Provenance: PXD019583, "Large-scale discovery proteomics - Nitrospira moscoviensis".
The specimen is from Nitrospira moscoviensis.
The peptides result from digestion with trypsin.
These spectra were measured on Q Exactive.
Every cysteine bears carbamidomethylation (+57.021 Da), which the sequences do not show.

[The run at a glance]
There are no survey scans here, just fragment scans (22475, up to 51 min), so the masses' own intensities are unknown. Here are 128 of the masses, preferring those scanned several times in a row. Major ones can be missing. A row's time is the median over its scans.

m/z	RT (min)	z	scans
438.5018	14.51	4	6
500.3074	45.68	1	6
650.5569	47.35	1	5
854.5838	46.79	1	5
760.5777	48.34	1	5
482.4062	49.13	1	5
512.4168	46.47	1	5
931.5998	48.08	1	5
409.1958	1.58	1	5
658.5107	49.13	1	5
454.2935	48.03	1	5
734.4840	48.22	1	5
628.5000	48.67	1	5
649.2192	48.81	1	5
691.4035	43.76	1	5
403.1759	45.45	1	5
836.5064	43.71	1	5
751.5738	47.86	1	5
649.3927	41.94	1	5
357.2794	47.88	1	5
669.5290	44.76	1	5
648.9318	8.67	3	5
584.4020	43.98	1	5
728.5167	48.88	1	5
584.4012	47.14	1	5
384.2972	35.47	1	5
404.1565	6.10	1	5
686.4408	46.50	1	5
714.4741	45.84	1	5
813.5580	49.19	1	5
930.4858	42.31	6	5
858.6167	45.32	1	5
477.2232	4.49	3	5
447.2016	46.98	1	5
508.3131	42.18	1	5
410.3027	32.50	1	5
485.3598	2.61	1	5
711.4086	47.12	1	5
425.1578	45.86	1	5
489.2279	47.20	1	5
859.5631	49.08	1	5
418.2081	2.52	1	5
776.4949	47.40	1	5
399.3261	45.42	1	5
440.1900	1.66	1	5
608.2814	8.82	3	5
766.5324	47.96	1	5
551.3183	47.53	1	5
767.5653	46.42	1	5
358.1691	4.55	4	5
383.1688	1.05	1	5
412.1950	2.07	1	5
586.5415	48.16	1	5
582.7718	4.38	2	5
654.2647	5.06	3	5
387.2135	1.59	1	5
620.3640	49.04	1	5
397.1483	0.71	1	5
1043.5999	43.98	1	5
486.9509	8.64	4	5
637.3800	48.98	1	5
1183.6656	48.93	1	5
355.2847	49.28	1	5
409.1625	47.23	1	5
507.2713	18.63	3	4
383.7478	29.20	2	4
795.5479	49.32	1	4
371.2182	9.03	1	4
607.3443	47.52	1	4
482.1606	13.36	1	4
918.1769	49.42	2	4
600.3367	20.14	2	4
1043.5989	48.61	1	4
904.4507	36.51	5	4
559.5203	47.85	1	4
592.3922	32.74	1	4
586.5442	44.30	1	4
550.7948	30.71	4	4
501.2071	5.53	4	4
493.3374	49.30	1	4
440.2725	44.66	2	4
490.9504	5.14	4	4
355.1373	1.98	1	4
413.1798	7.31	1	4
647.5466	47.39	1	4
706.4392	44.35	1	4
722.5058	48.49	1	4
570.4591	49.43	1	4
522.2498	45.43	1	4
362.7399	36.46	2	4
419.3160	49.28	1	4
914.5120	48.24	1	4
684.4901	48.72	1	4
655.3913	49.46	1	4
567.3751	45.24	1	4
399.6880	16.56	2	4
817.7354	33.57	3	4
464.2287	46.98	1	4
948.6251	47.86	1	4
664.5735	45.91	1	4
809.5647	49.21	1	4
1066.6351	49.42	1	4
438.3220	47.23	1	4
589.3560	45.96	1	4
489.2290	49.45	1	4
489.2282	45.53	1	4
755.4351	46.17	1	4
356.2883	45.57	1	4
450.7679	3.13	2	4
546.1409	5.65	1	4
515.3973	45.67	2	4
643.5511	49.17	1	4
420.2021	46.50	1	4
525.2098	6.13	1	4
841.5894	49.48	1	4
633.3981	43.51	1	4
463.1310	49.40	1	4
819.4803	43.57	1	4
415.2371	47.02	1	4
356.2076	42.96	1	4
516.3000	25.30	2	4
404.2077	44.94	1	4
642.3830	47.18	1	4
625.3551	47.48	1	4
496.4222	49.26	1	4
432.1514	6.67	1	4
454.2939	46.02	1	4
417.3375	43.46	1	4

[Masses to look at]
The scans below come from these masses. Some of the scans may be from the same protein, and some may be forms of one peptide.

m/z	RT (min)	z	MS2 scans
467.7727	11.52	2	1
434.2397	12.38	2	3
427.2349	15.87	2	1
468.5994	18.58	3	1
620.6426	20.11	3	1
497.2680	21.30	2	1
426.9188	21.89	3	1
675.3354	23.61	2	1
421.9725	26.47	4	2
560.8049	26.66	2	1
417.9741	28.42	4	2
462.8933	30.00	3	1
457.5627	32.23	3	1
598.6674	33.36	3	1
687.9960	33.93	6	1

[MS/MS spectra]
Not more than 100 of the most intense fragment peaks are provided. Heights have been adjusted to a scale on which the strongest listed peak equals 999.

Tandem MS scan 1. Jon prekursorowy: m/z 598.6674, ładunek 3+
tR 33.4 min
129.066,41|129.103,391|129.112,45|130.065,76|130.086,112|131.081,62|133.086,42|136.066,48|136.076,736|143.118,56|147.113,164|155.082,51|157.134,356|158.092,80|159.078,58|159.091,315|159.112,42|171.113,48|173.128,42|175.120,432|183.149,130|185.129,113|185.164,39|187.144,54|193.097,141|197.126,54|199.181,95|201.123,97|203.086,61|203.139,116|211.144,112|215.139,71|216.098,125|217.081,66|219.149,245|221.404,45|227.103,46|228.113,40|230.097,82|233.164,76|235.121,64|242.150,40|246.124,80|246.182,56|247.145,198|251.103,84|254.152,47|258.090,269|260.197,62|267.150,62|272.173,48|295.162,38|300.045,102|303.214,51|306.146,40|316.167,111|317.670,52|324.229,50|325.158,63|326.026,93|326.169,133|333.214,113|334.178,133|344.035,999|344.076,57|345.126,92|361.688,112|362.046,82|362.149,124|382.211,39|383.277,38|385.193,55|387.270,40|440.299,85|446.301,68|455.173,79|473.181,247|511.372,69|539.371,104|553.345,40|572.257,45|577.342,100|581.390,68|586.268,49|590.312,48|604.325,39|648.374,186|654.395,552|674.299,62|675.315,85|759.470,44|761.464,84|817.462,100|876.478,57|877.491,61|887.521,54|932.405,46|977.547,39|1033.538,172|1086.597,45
Labelled peaks:
147.113  y1 +K
246.182  y2 +V
333.214  y3 +S
446.301  y4 +L
577.342  y5 +M
648.374  y6 +A
761.464  y7 +I
876.478  y8 +D
977.547  y9 +T
383.277  b3 +RLL
440.299  b4 +G
539.371  b5 +V
654.395  b6 +D
817.462  b7 +Y
1033.538  b9 +TD
129.103  y1-H2O
130.086  y1-NH3
215.139  y4-NH3 2+
129.112  a1
511.372  a5
316.167  internal IAM
136.076  Y immonium
Candidate: RLLGVDYTDIAMLSVK (secure, 99%)
From: DUF4340 domain-containing protein (NITMOv2_1172, A0A0K2G9H5)

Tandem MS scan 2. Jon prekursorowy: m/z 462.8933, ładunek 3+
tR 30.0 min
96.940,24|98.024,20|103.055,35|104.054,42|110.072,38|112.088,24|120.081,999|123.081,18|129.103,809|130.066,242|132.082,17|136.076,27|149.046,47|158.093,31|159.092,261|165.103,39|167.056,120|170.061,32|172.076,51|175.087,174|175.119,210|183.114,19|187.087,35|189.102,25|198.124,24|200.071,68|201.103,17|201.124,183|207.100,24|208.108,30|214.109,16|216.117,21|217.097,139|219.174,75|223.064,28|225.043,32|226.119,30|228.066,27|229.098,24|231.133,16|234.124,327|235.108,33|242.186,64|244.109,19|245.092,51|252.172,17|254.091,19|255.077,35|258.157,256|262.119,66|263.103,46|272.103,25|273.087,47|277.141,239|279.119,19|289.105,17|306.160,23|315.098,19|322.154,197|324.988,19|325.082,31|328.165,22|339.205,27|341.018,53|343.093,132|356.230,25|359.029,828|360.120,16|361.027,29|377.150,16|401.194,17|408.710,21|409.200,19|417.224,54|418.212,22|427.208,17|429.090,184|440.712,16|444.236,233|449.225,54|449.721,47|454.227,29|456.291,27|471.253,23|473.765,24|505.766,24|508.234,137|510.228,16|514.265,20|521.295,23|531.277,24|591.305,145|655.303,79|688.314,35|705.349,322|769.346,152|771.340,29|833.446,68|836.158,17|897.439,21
Labelled peaks:
175.119  y1 +R
322.154  y2 +M[Oxidation]
508.234  y3 +W
655.303  y4 +F
769.346  y5 +N
897.439  y6 +K
449.225  y6 2+
505.766  y7 2+ +L
262.119  b2 +NF
377.150  b3 +D
158.093  y1-NH3
258.157  y2-CH4SO
444.236  y3-CH4SO
591.305  y4-CH4SO
705.349  y5-CH4SO
833.446  y6-CH4SO
417.224  y6-CH4SO 2+
440.712  y6-NH3 2+
473.765  y7-CH4SO 2+
244.109  b2-H2O
245.092  b2-NH3
360.120  b3-NH3
234.124  a2
356.230  internal LKN
471.253  internal DLKN
104.054  M immonium
112.088  R-NH3 immonium
120.081  F immonium
159.092  W immonium
Candidate: NFDLKNFWM[Oxidation]R (secure, 99%)
From: Alginate export domain-containing protein (NITMOv2_4425, A0A0K2GIM6)

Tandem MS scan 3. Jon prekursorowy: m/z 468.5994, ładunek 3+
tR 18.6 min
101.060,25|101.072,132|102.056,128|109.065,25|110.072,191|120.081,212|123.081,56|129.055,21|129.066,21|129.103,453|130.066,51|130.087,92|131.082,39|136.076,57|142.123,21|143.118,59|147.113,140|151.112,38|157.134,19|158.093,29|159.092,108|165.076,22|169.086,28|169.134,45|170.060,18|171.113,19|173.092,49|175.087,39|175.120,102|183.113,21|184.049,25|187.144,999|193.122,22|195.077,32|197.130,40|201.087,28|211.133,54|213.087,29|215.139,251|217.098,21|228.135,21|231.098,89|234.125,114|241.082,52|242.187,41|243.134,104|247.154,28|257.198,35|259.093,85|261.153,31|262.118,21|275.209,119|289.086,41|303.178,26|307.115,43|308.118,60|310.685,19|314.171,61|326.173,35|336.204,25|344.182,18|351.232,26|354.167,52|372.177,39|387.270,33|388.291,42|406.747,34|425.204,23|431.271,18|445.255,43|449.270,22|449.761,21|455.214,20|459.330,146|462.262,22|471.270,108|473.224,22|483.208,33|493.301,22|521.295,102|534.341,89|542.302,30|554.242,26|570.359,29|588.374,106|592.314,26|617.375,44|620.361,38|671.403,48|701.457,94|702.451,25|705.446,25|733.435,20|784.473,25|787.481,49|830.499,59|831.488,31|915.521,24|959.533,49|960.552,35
Labelled peaks:
175.120  y1 +R
303.178  y3 +AG
431.271  y4 +K
617.375  y6 +SV
787.481  y8 +GL
262.118  b2 +NF
158.093  y1-NH3
449.270  y9-H2O 2+
449.761  y9-NH3 2+
542.302  b11-H2O 2+
234.125  a2
101.072  Q immonium
120.081  F immonium
Candidate: NFAGVQGLSVKAGR (probable, 90%)
From: Alginate export domain-containing protein (NITMOv2_4425, A0A0K2GIM6)

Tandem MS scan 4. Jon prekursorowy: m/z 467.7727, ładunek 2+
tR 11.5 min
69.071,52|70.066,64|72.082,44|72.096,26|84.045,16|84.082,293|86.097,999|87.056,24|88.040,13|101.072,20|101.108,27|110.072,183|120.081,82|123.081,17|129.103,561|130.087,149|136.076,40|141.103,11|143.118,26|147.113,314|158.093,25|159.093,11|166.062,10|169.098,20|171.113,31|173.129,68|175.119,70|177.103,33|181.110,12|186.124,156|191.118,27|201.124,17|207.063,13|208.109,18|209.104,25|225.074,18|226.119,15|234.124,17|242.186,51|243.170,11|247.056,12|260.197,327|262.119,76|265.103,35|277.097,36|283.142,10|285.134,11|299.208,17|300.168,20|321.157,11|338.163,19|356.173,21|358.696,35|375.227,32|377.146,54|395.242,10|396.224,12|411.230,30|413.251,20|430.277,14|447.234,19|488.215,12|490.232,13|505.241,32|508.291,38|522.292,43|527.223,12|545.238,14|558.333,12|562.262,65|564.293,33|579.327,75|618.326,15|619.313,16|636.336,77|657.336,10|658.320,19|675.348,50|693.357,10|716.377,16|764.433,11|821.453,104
Labelled peaks:
147.113  y1 +K
260.197  y2 +L
375.227  y3 +D
522.292  y4 +F
636.336  y5 +N
764.433  y6 +K
821.453  y7 +G
411.230  y7 2+
171.113  b2 +IG
299.208  b3 +K
413.251  b4 +N
675.348  b6 +FD
129.103  y1-H2O
130.087  y1-NH3
242.186  y2-H2O
243.170  y2-NH3
618.326  y5-H2O
619.313  y5-NH3
395.242  b4-H2O
396.224  b4-NH3
657.336  b6-H2O
658.320  b6-NH3
143.118  a2
186.124  internal GK
234.124  internal NF-CO
262.119  internal NF
300.168  internal GKN
377.146  internal NFD
447.234  internal GKNF
490.232  internal NFDL
505.241  internal KNFD
84.082  K-NH3 immonium
86.097  L/I immonium
87.056  N immonium
88.040  D immonium
101.108  K immonium
120.081  F immonium
Candidate: IGKNFDLK (secure, 99%)
From: Alginate export domain-containing protein (NITMOv2_4425, A0A0K2GIM6)

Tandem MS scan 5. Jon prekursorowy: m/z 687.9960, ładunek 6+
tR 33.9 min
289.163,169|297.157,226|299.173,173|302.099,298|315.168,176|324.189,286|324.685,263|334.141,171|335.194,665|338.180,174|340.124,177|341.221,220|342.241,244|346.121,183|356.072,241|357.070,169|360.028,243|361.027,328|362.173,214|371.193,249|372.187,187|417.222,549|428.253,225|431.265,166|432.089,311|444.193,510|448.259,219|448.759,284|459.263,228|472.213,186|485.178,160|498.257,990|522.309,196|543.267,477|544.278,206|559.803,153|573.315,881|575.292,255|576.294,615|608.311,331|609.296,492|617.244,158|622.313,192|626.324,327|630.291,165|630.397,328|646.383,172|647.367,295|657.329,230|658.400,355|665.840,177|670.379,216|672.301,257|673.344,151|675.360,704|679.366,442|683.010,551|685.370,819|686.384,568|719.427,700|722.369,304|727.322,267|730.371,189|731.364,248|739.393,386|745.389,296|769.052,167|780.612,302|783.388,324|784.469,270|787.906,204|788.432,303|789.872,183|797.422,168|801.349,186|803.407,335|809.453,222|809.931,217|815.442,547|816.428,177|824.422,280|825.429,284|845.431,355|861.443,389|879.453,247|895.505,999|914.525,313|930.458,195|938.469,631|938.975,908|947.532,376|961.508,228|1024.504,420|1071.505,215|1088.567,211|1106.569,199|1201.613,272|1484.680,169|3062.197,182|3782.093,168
Labelled peaks:
335.194  y3 +STK
498.257  y4 +Y
626.324  y5 +Q
739.393  y6 +L
576.294  b5
675.360  b6 +V
338.180  b6 2+
788.432  b7 +I
1106.569  b10 +FGN
622.313  b11 2+ +H
665.840  b12 2+ +S
722.369  b13 2+ +L
824.422  b15 2+ +FG
683.010  b18 3+ +HFD
608.311  y5-H2O
609.296  y5-NH3
1024.504  y9-H2O
1088.567  b10-H2O
657.329  b12-NH3 2+
647.367  a6
340.124  internal SHD
Candidate: AGRQYVIFGNHSLFGHFDWANTGYSHDGVM[Oxidation]LQYSTK at M+3 (favoured, 80%) / AGRQYVIFGNHSLFGHFDWAN[Deamidated]TGYSHDGVM[Oxidation]LQYSTK at M+2 (outside chance, 5%) / anything else (outside chance, 15%)
From: Alginate export domain-containing protein (NITMOv2_4425, A0A0K2GIM6)

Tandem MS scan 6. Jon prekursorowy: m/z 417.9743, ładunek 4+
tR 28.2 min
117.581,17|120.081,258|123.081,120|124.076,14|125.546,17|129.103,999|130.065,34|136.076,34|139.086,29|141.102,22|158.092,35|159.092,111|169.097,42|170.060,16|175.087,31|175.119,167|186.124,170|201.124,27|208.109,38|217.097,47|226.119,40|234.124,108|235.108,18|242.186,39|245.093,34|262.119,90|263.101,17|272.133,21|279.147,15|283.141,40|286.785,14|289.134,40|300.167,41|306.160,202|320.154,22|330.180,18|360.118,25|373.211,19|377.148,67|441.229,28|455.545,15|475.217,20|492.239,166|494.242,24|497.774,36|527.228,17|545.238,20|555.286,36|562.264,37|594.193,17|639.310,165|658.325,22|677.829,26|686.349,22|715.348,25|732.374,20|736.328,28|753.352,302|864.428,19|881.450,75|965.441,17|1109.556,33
Labelled peaks:
175.119  y1 +R
306.160  y2 +M
492.239  y3 +W
639.310  y4 +F
320.154  y4 2+
753.352  y5 +N
881.450  y6 +K
441.229  y6 2+
497.774  y7 2+ +L
1109.556  y8 +D
555.286  y8 2+
158.092  y1-NH3
289.134  y2-NH3
475.217  y3-NH3
736.328  y5-NH3
864.428  y6-NH3
141.102  b3-H2O 2+
658.325  b6-NH3
186.124  internal GK
234.124  internal NF-CO
235.108  internal FD-CO
242.186  internal LK
262.119  internal NF
263.101  internal FD
300.167  internal GKN
377.148  internal NFD
120.081  F immonium
159.092  W immonium
Candidate: IGKNFDLKNFWMR (secure, 99%)
From: Alginate export domain-containing protein (NITMOv2_4425, A0A0K2GIM6)

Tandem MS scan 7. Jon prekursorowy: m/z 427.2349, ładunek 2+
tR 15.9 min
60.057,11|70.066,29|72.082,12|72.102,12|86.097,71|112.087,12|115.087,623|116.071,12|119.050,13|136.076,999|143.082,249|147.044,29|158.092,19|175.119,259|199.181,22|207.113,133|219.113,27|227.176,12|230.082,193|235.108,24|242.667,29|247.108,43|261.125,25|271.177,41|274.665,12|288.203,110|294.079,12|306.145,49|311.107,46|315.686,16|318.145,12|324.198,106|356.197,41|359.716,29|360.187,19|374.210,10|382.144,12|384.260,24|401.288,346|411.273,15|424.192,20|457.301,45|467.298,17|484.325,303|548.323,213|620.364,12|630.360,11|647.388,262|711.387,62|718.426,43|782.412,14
Labelled peaks:
175.119  y1 +R
288.203  y2 +I
401.288  y3 +L
548.323  y4 +M[Oxidation]
274.665  y4 2+
711.387  y5 +Y
356.197  y5 2+
143.082  b2 +AA
306.145  b3 +Y
158.092  y1-NH3
271.177  y2-NH3
384.260  y3-NH3
484.325  y4-CH4SO
242.667  y4-CH4SO 2+
647.388  y5-CH4SO
324.198  y5-CH4SO 2+
718.426  y6-CH4SO
115.087  a2
199.181  internal LI-CO
207.113  internal AY-CO
227.176  internal LI
235.108  internal AY
261.125  internal M[Oxidation]L
311.107  internal YM[Oxidation]
374.210  internal M[Oxidation]LI
382.144  internal AYM[Oxidation]
424.192  internal YM[Oxidation]L
86.097  L/I immonium
112.087  R-NH3 immonium
136.076  Y immonium
Candidate: AAYM[Oxidation]LIR (secure, 99%)
From: Alginate export domain-containing protein (NITMOv2_4425, A0A0K2GIM6)

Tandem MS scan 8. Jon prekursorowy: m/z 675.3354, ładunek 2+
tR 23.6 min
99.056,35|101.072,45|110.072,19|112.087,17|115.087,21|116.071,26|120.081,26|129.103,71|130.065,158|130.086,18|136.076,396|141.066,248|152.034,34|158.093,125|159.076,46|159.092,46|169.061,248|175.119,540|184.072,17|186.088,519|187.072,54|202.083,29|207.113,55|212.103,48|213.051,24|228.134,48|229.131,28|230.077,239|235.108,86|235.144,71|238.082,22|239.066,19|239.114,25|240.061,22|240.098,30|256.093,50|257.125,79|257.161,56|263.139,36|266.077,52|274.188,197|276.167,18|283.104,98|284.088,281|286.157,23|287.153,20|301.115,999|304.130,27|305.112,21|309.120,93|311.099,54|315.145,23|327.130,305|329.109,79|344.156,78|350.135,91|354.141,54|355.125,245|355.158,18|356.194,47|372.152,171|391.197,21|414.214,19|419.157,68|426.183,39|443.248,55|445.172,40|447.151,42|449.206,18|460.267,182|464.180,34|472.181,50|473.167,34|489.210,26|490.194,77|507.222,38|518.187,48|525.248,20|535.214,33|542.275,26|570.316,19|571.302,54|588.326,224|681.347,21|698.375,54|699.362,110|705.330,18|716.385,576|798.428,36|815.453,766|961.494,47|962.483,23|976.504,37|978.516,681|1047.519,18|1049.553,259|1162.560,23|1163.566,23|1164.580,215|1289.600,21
Labelled peaks:
175.119  y1 +R
274.188  y2 +V
460.267  y3 +W
588.326  y4 +Q
716.385  y5 +Q
815.453  y6 +V
978.516  y7 +Y
1049.553  y8 +A
1164.580  y9 +D
186.088  b2 +AN
301.115  b3 +D
372.152  b4 +A
535.214  b5 +Y
257.161  y2-NH3
570.316  y4-H2O
571.302  y4-NH3
699.362  y5-NH3
798.428  y6-NH3
961.494  y7-NH3
169.061  b2-NH3
283.104  b3-H2O
284.088  b3-NH3
354.141  b4-H2O
355.125  b4-NH3
518.187  b5-NH3
158.093  a2
344.156  a4
507.222  a5
159.076  internal DA-CO
187.072  internal DA
202.083  internal ND-CO
207.113  internal AY-CO
228.134  internal VQ
229.131  internal QQ-CO
230.077  internal ND
235.108  internal AY
235.144  internal YV-CO
257.125  internal QQ
263.139  internal YV
286.157  internal WV
287.153  internal QW-CO
315.145  internal QW
350.135  internal DAY
356.194  internal VQQ
391.197  internal YVQ
414.214  internal QWV
449.206  internal DAYV
464.180  internal NDAY
542.275  internal VQQW
101.072  Q immonium
112.087  R-NH3 immonium
136.076  Y immonium
159.092  W immonium
Candidate: ANDAYVQQWVR (secure, 99%)
From: Alginate export domain-containing protein (NITMOv2_4425, A0A0K2GIM6)

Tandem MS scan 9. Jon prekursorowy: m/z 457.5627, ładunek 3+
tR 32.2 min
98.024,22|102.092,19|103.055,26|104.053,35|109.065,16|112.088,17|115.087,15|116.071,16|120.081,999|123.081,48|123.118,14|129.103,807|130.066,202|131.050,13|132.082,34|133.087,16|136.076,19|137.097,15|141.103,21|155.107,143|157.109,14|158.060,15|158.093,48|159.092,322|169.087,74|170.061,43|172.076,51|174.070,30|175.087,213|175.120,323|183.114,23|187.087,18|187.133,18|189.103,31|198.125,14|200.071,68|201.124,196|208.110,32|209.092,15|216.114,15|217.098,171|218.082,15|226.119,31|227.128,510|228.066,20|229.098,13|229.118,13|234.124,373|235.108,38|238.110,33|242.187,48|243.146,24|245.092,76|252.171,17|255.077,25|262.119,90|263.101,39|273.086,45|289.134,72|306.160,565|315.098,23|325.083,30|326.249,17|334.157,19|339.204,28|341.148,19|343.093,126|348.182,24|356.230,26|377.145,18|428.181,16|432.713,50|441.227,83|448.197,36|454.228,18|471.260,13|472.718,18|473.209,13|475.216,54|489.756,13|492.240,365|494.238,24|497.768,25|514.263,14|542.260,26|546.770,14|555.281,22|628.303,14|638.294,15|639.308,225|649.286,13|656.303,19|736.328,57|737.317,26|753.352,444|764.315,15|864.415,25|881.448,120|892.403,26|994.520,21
Compared with scan 2, the neutral mass is about 15.99 Da lighter. Recurring here: scan 2's b2, b3 and y1. Shifted by that mass: that scan's y2 to 306.160, y3 to 492.240, y4 to 639.308, y5 to 753.352, y6 to 881.448.
Labelled peaks:
175.120  y1 +R
306.160  y2 +M
492.240  y3 +W
639.308  y4 +F
753.352  y5 +N
881.448  y6 +K
441.227  y6 2+
497.768  y7 2+ +L
555.281  y8 2+ +D
262.119  b2 +NF
377.145  b3 +D
157.109  y1-H2O
158.093  y1-NH3
289.134  y2-NH3
475.216  y3-NH3
238.110  y3-NH3 2+
736.328  y5-NH3
864.415  y6-NH3
432.713  y6-NH3 2+
546.770  y8-NH3 2+
245.092  b2-NH3
234.124  a2
201.124  internal DL-CO
229.118  internal DL
235.108  internal FD-CO
242.187  internal LK
243.146  internal KN
263.101  internal FD
334.157  internal FW
356.230  internal LKN
448.197  internal NFW
471.260  internal DLKN
104.053  M immonium
112.088  R-NH3 immonium
120.081  F immonium
159.092  W immonium
Candidate: NFDLKNFWMR (secure, 99%)
From: Alginate export domain-containing protein (NITMOv2_4425, A0A0K2GIM6)

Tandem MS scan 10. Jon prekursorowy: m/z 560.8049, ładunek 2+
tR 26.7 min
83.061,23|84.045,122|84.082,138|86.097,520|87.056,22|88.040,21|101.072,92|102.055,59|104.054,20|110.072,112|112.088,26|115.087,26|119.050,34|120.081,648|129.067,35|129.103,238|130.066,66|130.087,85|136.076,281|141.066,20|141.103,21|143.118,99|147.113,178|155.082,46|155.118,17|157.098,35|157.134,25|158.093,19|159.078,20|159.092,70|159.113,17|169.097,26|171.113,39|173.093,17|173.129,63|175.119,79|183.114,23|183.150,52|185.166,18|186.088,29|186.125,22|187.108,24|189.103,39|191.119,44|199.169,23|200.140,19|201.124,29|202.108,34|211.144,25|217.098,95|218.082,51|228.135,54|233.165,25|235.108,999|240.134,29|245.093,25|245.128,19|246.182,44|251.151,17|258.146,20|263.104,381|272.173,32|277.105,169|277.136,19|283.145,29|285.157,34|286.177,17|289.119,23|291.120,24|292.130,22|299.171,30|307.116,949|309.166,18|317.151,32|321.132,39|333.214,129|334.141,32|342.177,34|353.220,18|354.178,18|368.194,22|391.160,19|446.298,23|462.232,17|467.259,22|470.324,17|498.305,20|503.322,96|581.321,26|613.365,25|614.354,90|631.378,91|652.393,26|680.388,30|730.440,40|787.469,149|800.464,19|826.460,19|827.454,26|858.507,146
Labelled peaks:
147.113  y1 +K
246.182  y2 +V
333.214  y3 +S
446.298  y4 +L
503.322  y5 +G
631.378  y6 +Q
730.440  y7 +V
787.469  y8 +G
858.507  y9 +A
263.104  b2 +N[Deamidated]F
334.141  b3 +A
391.160  b4 +G
129.103  y1-H2O
130.087  y1-NH3
613.365  y6-H2O
614.354  y6-NH3
245.093  b2-H2O
88.040  a1
235.108  a2
129.067  internal AG
143.118  internal GL-CO
157.098  internal GV
158.093  internal QG-CO
159.113  internal SV-CO
169.097  internal SV-H2O
171.113  internal GL
173.129  internal LS-CO
183.114  internal LS-H2O
186.088  internal QG
187.108  internal SV
200.140  internal VQ-CO
201.124  internal LS
228.135  internal VQ
240.134  internal GLS-H2O
258.146  internal GLS
285.157  internal GVQ
299.171  internal QGL
342.177  internal GVQG
84.045  Q-NH3 immonium
84.082  K-NH3 immonium
86.097  L/I immonium
101.072  Q immonium
120.081  F immonium
Candidate: N[Deamidated]FAGVQGLSVK (secure, 99%)
From: Alginate export domain-containing protein (NITMOv2_4425, A0A0K2GIM6)

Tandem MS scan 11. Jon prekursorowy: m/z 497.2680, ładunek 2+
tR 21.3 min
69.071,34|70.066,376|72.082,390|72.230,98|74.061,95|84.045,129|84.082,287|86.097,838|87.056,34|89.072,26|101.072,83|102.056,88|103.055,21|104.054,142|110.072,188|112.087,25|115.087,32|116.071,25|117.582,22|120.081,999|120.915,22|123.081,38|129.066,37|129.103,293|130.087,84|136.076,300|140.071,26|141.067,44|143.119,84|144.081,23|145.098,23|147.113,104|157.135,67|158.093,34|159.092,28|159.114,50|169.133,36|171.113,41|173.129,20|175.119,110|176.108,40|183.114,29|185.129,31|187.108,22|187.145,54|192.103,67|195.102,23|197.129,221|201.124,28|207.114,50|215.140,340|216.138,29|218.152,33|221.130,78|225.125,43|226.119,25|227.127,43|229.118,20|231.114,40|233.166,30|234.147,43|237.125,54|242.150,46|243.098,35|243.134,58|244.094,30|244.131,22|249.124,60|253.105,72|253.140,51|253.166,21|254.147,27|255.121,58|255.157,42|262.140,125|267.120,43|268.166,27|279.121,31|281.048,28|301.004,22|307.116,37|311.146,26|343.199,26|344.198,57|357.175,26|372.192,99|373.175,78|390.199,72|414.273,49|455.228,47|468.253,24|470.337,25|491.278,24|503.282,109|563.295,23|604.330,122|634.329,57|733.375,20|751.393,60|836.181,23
Labelled peaks:
147.113  y1 +K
262.140  y2 +D
503.282  y4 +LQ
751.393  y6 +FT
243.134  b2 +EL
390.199  b3 +F
604.330  b5 +TL
129.103  y1-H2O
130.087  y1-NH3
244.131  y2-H2O
373.175  y3-NH3
733.375  y6-H2O
225.125  b2-H2O
372.192  b3-H2O
102.056  a1
215.140  a2
343.199  internal TLQ
357.175  internal LQD
74.061  T immonium
84.045  E-H2O immonium
84.082  K-NH3 immonium
86.097  L/I immonium
101.072  Q immonium
120.081  F immonium
Candidate: ELFTLQDK (secure, 99%)
From: DUF4340 domain-containing protein (NITMOv2_1172, A0A0K2G9H5)

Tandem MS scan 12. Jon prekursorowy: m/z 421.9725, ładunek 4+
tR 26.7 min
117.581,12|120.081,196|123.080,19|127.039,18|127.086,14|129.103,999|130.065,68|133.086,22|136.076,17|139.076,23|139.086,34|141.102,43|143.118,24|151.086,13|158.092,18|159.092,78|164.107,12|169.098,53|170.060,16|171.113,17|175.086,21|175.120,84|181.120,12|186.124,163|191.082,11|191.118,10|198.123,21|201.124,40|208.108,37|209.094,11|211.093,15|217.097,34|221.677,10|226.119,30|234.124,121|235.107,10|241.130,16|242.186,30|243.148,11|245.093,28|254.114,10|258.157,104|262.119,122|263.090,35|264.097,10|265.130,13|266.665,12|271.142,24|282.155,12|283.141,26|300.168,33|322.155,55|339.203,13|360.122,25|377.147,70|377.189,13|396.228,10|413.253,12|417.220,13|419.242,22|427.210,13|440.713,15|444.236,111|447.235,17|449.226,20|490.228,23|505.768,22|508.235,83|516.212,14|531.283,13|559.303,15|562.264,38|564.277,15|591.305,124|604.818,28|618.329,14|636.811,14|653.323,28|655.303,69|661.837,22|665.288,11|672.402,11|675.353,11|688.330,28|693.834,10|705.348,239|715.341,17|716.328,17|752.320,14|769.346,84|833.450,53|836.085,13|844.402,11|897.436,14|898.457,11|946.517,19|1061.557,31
Relative to scan 6, the neutral mass is about 15.99 Da heavier. Recurring here: that scan's y1. Moved by the same mass: scan 6's y2 to 322.155, y3 to 508.235, y4 to 655.303, y5 to 769.346, y6 to 897.436.
Labelled peaks:
175.120  y1 +R
322.155  y2 +M[Oxidation]
508.235  y3 +W
655.303  y4 +F
769.346  y5 +N
897.436  y6 +K
449.226  y6 2+
505.768  y7 2+ +L
636.811  y9 2+ +FD
693.834  y10 2+ +N
171.113  b2 +IG
413.253  b4 +KN
675.353  b6 +FD
158.092  y1-NH3
258.157  y2-CH4SO
444.236  y3-CH4SO
490.228  y3-H2O
591.305  y4-CH4SO
705.348  y5-CH4SO
752.320  y5-NH3
440.713  y6-NH3 2+
1061.557  y8-CH4SO
604.818  y9-CH4SO 2+
661.837  y10-CH4SO 2+
141.102  b3-H2O 2+
396.228  b4-NH3
198.123  b4-H2O 2+
143.118  a2
300.168  internal GKN
377.147  internal NFD
447.235  internal GKNF
120.081  F immonium
159.092  W immonium
Candidate: IGKNFDLKNFWM[Oxidation]R (secure, 99%)
From: Alginate export domain-containing protein (NITMOv2_4425, A0A0K2GIM6)

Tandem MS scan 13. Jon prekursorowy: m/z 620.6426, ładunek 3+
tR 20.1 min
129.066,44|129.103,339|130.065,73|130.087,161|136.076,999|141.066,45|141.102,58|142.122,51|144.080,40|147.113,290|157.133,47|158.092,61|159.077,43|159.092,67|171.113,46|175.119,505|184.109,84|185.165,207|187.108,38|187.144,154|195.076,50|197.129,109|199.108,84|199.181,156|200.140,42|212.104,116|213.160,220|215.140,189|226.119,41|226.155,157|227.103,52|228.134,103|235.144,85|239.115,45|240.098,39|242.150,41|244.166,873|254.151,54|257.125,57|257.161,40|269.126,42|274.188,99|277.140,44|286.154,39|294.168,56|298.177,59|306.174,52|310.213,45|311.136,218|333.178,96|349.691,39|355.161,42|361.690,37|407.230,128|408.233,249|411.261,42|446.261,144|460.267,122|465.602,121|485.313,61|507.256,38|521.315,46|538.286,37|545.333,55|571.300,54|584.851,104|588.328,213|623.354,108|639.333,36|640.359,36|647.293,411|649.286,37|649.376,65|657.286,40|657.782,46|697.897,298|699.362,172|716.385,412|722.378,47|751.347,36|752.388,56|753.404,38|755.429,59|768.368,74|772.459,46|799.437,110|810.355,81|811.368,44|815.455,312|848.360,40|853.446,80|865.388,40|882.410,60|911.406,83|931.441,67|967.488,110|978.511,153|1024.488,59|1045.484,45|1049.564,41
Compared with scan 8, the neutral mass is about 510.25 Da heavier. Recurring here: that scan's y1, y2, y3, y4, y5, y6, y7 and y8. Shifted by that mass: scan 8's b3 to 811.368 (b8 here), b4 to 882.410 (b9 here).
Labelled peaks:
175.119  y1 +R
274.188  y2 +V
460.267  y3 +W
588.328  y4 +Q
716.385  y5 +Q
815.455  y6 +V
408.233  y6 2+
978.511  y7 +Y
1049.564  y8 +A
212.104  b2 +NP
269.126  b3 +G
811.368  b8
882.410  b9 +A
158.092  y1-NH3
257.161  y2-NH3
571.300  y4-NH3
286.154  y4-NH3 2+
699.362  y5-NH3
195.076  b2-NH3
865.388  b9-NH3
184.109  a2
136.076  Y immonium
159.092  W immonium
Candidate: NPGNKANDAYVQQWVR (secure, 99%)
From: Alginate export domain-containing protein (NITMOv2_4425, A0A0K2GIM6)

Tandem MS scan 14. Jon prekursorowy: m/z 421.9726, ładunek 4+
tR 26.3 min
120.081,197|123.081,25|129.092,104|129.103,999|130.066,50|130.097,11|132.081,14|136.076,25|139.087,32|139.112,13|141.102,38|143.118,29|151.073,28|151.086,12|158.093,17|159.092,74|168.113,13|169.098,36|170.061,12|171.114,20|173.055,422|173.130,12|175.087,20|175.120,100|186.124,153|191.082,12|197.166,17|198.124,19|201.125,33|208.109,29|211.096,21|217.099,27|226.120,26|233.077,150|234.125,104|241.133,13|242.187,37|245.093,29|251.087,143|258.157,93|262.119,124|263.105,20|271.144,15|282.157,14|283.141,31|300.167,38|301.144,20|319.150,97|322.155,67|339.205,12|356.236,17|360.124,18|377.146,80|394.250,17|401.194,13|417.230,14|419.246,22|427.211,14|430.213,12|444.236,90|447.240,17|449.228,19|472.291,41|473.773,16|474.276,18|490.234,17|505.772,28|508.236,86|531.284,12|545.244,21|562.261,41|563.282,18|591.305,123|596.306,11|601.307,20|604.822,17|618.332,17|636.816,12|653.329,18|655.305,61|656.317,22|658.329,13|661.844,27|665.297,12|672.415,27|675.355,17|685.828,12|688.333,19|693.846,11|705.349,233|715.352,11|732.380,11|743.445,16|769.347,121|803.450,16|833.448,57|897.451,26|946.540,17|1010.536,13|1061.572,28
The same precursor as scan 12 and at about the same time. The peaks in common include scan 12's y3, y4, y5, y6, y6 2+, y7 2+, y9 2+ and y10 2+.
Labelled peaks:
175.120  y1 +R
322.155  y2 +M[Oxidation]
508.236  y3 +W
655.305  y4 +F
769.347  y5 +N
897.451  y6 +K
449.228  y6 2+
1010.536  y7 +L
505.772  y7 2+
563.282  y8 2+ +D
636.816  y9 2+ +F
693.846  y10 2+ +N
171.114  b2 +IG
675.355  b6
158.093  y1-NH3
258.157  y2-CH4SO
444.236  y3-CH4SO
591.305  y4-CH4SO
705.349  y5-CH4SO
833.448  y6-CH4SO
417.230  y6-CH4SO 2+
473.773  y7-CH4SO 2+
531.284  y8-CH4SO 2+
604.822  y9-CH4SO 2+
141.102  b3-H2O 2+
198.124  b4-H2O 2+
658.329  b6-NH3
143.118  a2
120.081  F immonium
159.092  W immonium
474.276  y7-CH4SO 2+ iso1
Candidate: IGKNFDLKNFWM[Oxidation]R (secure, 99%)
From: Alginate export domain-containing protein (NITMOv2_4425, A0A0K2GIM6)

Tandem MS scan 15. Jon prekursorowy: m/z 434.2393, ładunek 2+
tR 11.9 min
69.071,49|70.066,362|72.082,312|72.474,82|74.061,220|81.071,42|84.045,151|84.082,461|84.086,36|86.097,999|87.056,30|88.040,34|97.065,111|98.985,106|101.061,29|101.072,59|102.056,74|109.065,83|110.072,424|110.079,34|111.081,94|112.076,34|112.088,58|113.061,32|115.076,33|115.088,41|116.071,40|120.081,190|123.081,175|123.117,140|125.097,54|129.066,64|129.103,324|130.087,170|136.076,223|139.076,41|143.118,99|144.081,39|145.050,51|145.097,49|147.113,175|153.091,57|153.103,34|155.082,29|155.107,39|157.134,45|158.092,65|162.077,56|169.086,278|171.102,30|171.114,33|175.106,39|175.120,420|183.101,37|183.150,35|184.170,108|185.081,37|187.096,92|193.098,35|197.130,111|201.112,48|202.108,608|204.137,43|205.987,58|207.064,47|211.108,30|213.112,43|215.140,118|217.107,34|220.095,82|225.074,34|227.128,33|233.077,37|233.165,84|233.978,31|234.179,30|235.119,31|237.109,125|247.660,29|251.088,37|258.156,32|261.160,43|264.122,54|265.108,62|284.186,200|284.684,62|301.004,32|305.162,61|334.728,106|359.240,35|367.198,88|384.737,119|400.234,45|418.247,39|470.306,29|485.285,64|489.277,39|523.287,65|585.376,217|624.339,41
Labelled peaks: none made
Candidate: none found

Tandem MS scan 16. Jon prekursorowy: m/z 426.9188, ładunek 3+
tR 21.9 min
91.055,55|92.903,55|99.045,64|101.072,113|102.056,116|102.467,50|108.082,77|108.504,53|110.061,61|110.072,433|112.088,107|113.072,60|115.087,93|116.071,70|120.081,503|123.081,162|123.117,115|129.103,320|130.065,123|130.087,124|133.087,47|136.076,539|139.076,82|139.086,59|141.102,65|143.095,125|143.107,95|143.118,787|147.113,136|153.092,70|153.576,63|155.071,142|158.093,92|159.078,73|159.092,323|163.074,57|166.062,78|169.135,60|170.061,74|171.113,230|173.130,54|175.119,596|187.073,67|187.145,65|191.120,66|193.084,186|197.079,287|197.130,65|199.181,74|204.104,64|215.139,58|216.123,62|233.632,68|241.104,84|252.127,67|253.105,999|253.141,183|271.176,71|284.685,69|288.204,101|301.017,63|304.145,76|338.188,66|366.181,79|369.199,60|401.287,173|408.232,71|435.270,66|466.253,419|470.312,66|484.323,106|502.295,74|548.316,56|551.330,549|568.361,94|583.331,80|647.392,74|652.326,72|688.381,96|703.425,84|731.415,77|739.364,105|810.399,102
Compared with scan 7, the neutral mass is about 425.28 Da heavier. Shared peaks include scan 7's y1, y2, y3 and y4. Shifted by that mass: that scan's b2 to 568.361 (b6 here), b3 to 731.415 (b7 here).
Labelled peaks:
175.119  y1 +R
288.204  y2 +I
401.287  y3 +L
548.316  y4 +M[Oxidation]
583.331  y10 2+
171.113  b2 +LG
568.361  b6
284.685  b6 2+
731.415  b7 +Y
158.093  y1-NH3
271.176  y2-NH3
484.323  y4-CH4SO
647.392  y5-CH4SO
551.330  b6-NH3
143.118  a2
703.425  a7
112.088  R-NH3 immonium
136.076  Y immonium
Candidate: LGVRAAYM[Oxidation]LIR (secure, 99%)
From: Alginate export domain-containing protein (NITMOv2_4425, A0A0K2GIM6)

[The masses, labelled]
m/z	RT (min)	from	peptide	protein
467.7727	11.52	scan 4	IGKNFDLK	Alginate export domain-containing protein (A0A0K2GIM6)
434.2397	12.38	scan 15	not assigned	-
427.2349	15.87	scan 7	AAYM[Oxidation]LIR	Alginate export domain-containing protein (A0A0K2GIM6)
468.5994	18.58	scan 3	NFAGVQGLSVKAGR	Alginate export domain-containing protein (A0A0K2GIM6)
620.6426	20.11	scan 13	NPGNKANDAYVQQWVR	Alginate export domain-containing protein (A0A0K2GIM6)
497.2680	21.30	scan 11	ELFTLQDK	DUF4340 domain-containing protein (A0A0K2G9H5)
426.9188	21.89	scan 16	LGVRAAYM[Oxidation]LIR	Alginate export domain-containing protein (A0A0K2GIM6)
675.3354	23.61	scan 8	ANDAYVQQWVR	Alginate export domain-containing protein (A0A0K2GIM6)
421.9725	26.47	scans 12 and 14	IGKNFDLKNFWM[Oxidation]R	Alginate export domain-containing protein (A0A0K2GIM6)
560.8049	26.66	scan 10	N[Deamidated]FAGVQGLSVK	Alginate export domain-containing protein (A0A0K2GIM6)
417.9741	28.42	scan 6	IGKNFDLKNFWMR	Alginate export domain-containing protein (A0A0K2GIM6)
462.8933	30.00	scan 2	NFDLKNFWM[Oxidation]R	Alginate export domain-containing protein (A0A0K2GIM6)
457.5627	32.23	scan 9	NFDLKNFWMR	Alginate export domain-containing protein (A0A0K2GIM6)
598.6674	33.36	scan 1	RLLGVDYTDIAMLSVK	DUF4340 domain-containing protein (A0A0K2G9H5)
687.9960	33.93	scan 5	AGRQYVIFGNHSLFGHFDWANTGYSHDGVM[Oxidation]LQYSTK at M+3 (uncertain)	Alginate export domain-containing protein (A0A0K2GIM6)

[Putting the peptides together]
- Scans 1 and 11: 2 peptides of DUF4340 domain-containing protein (NITMOv2_1172, A0A0K2G9H5). These scans cover residues 309-332 of its 457 residues.
- Scans 2, 3, 4, 5, 6, 7, 8, 9, 10, 12, 13, 14 and 16: 10 peptides of Alginate export domain-containing protein (NITMOv2_4425, A0A0K2GIM6). These scans cover residues 68-80, 117-132 and 195-252 of its 568 residues.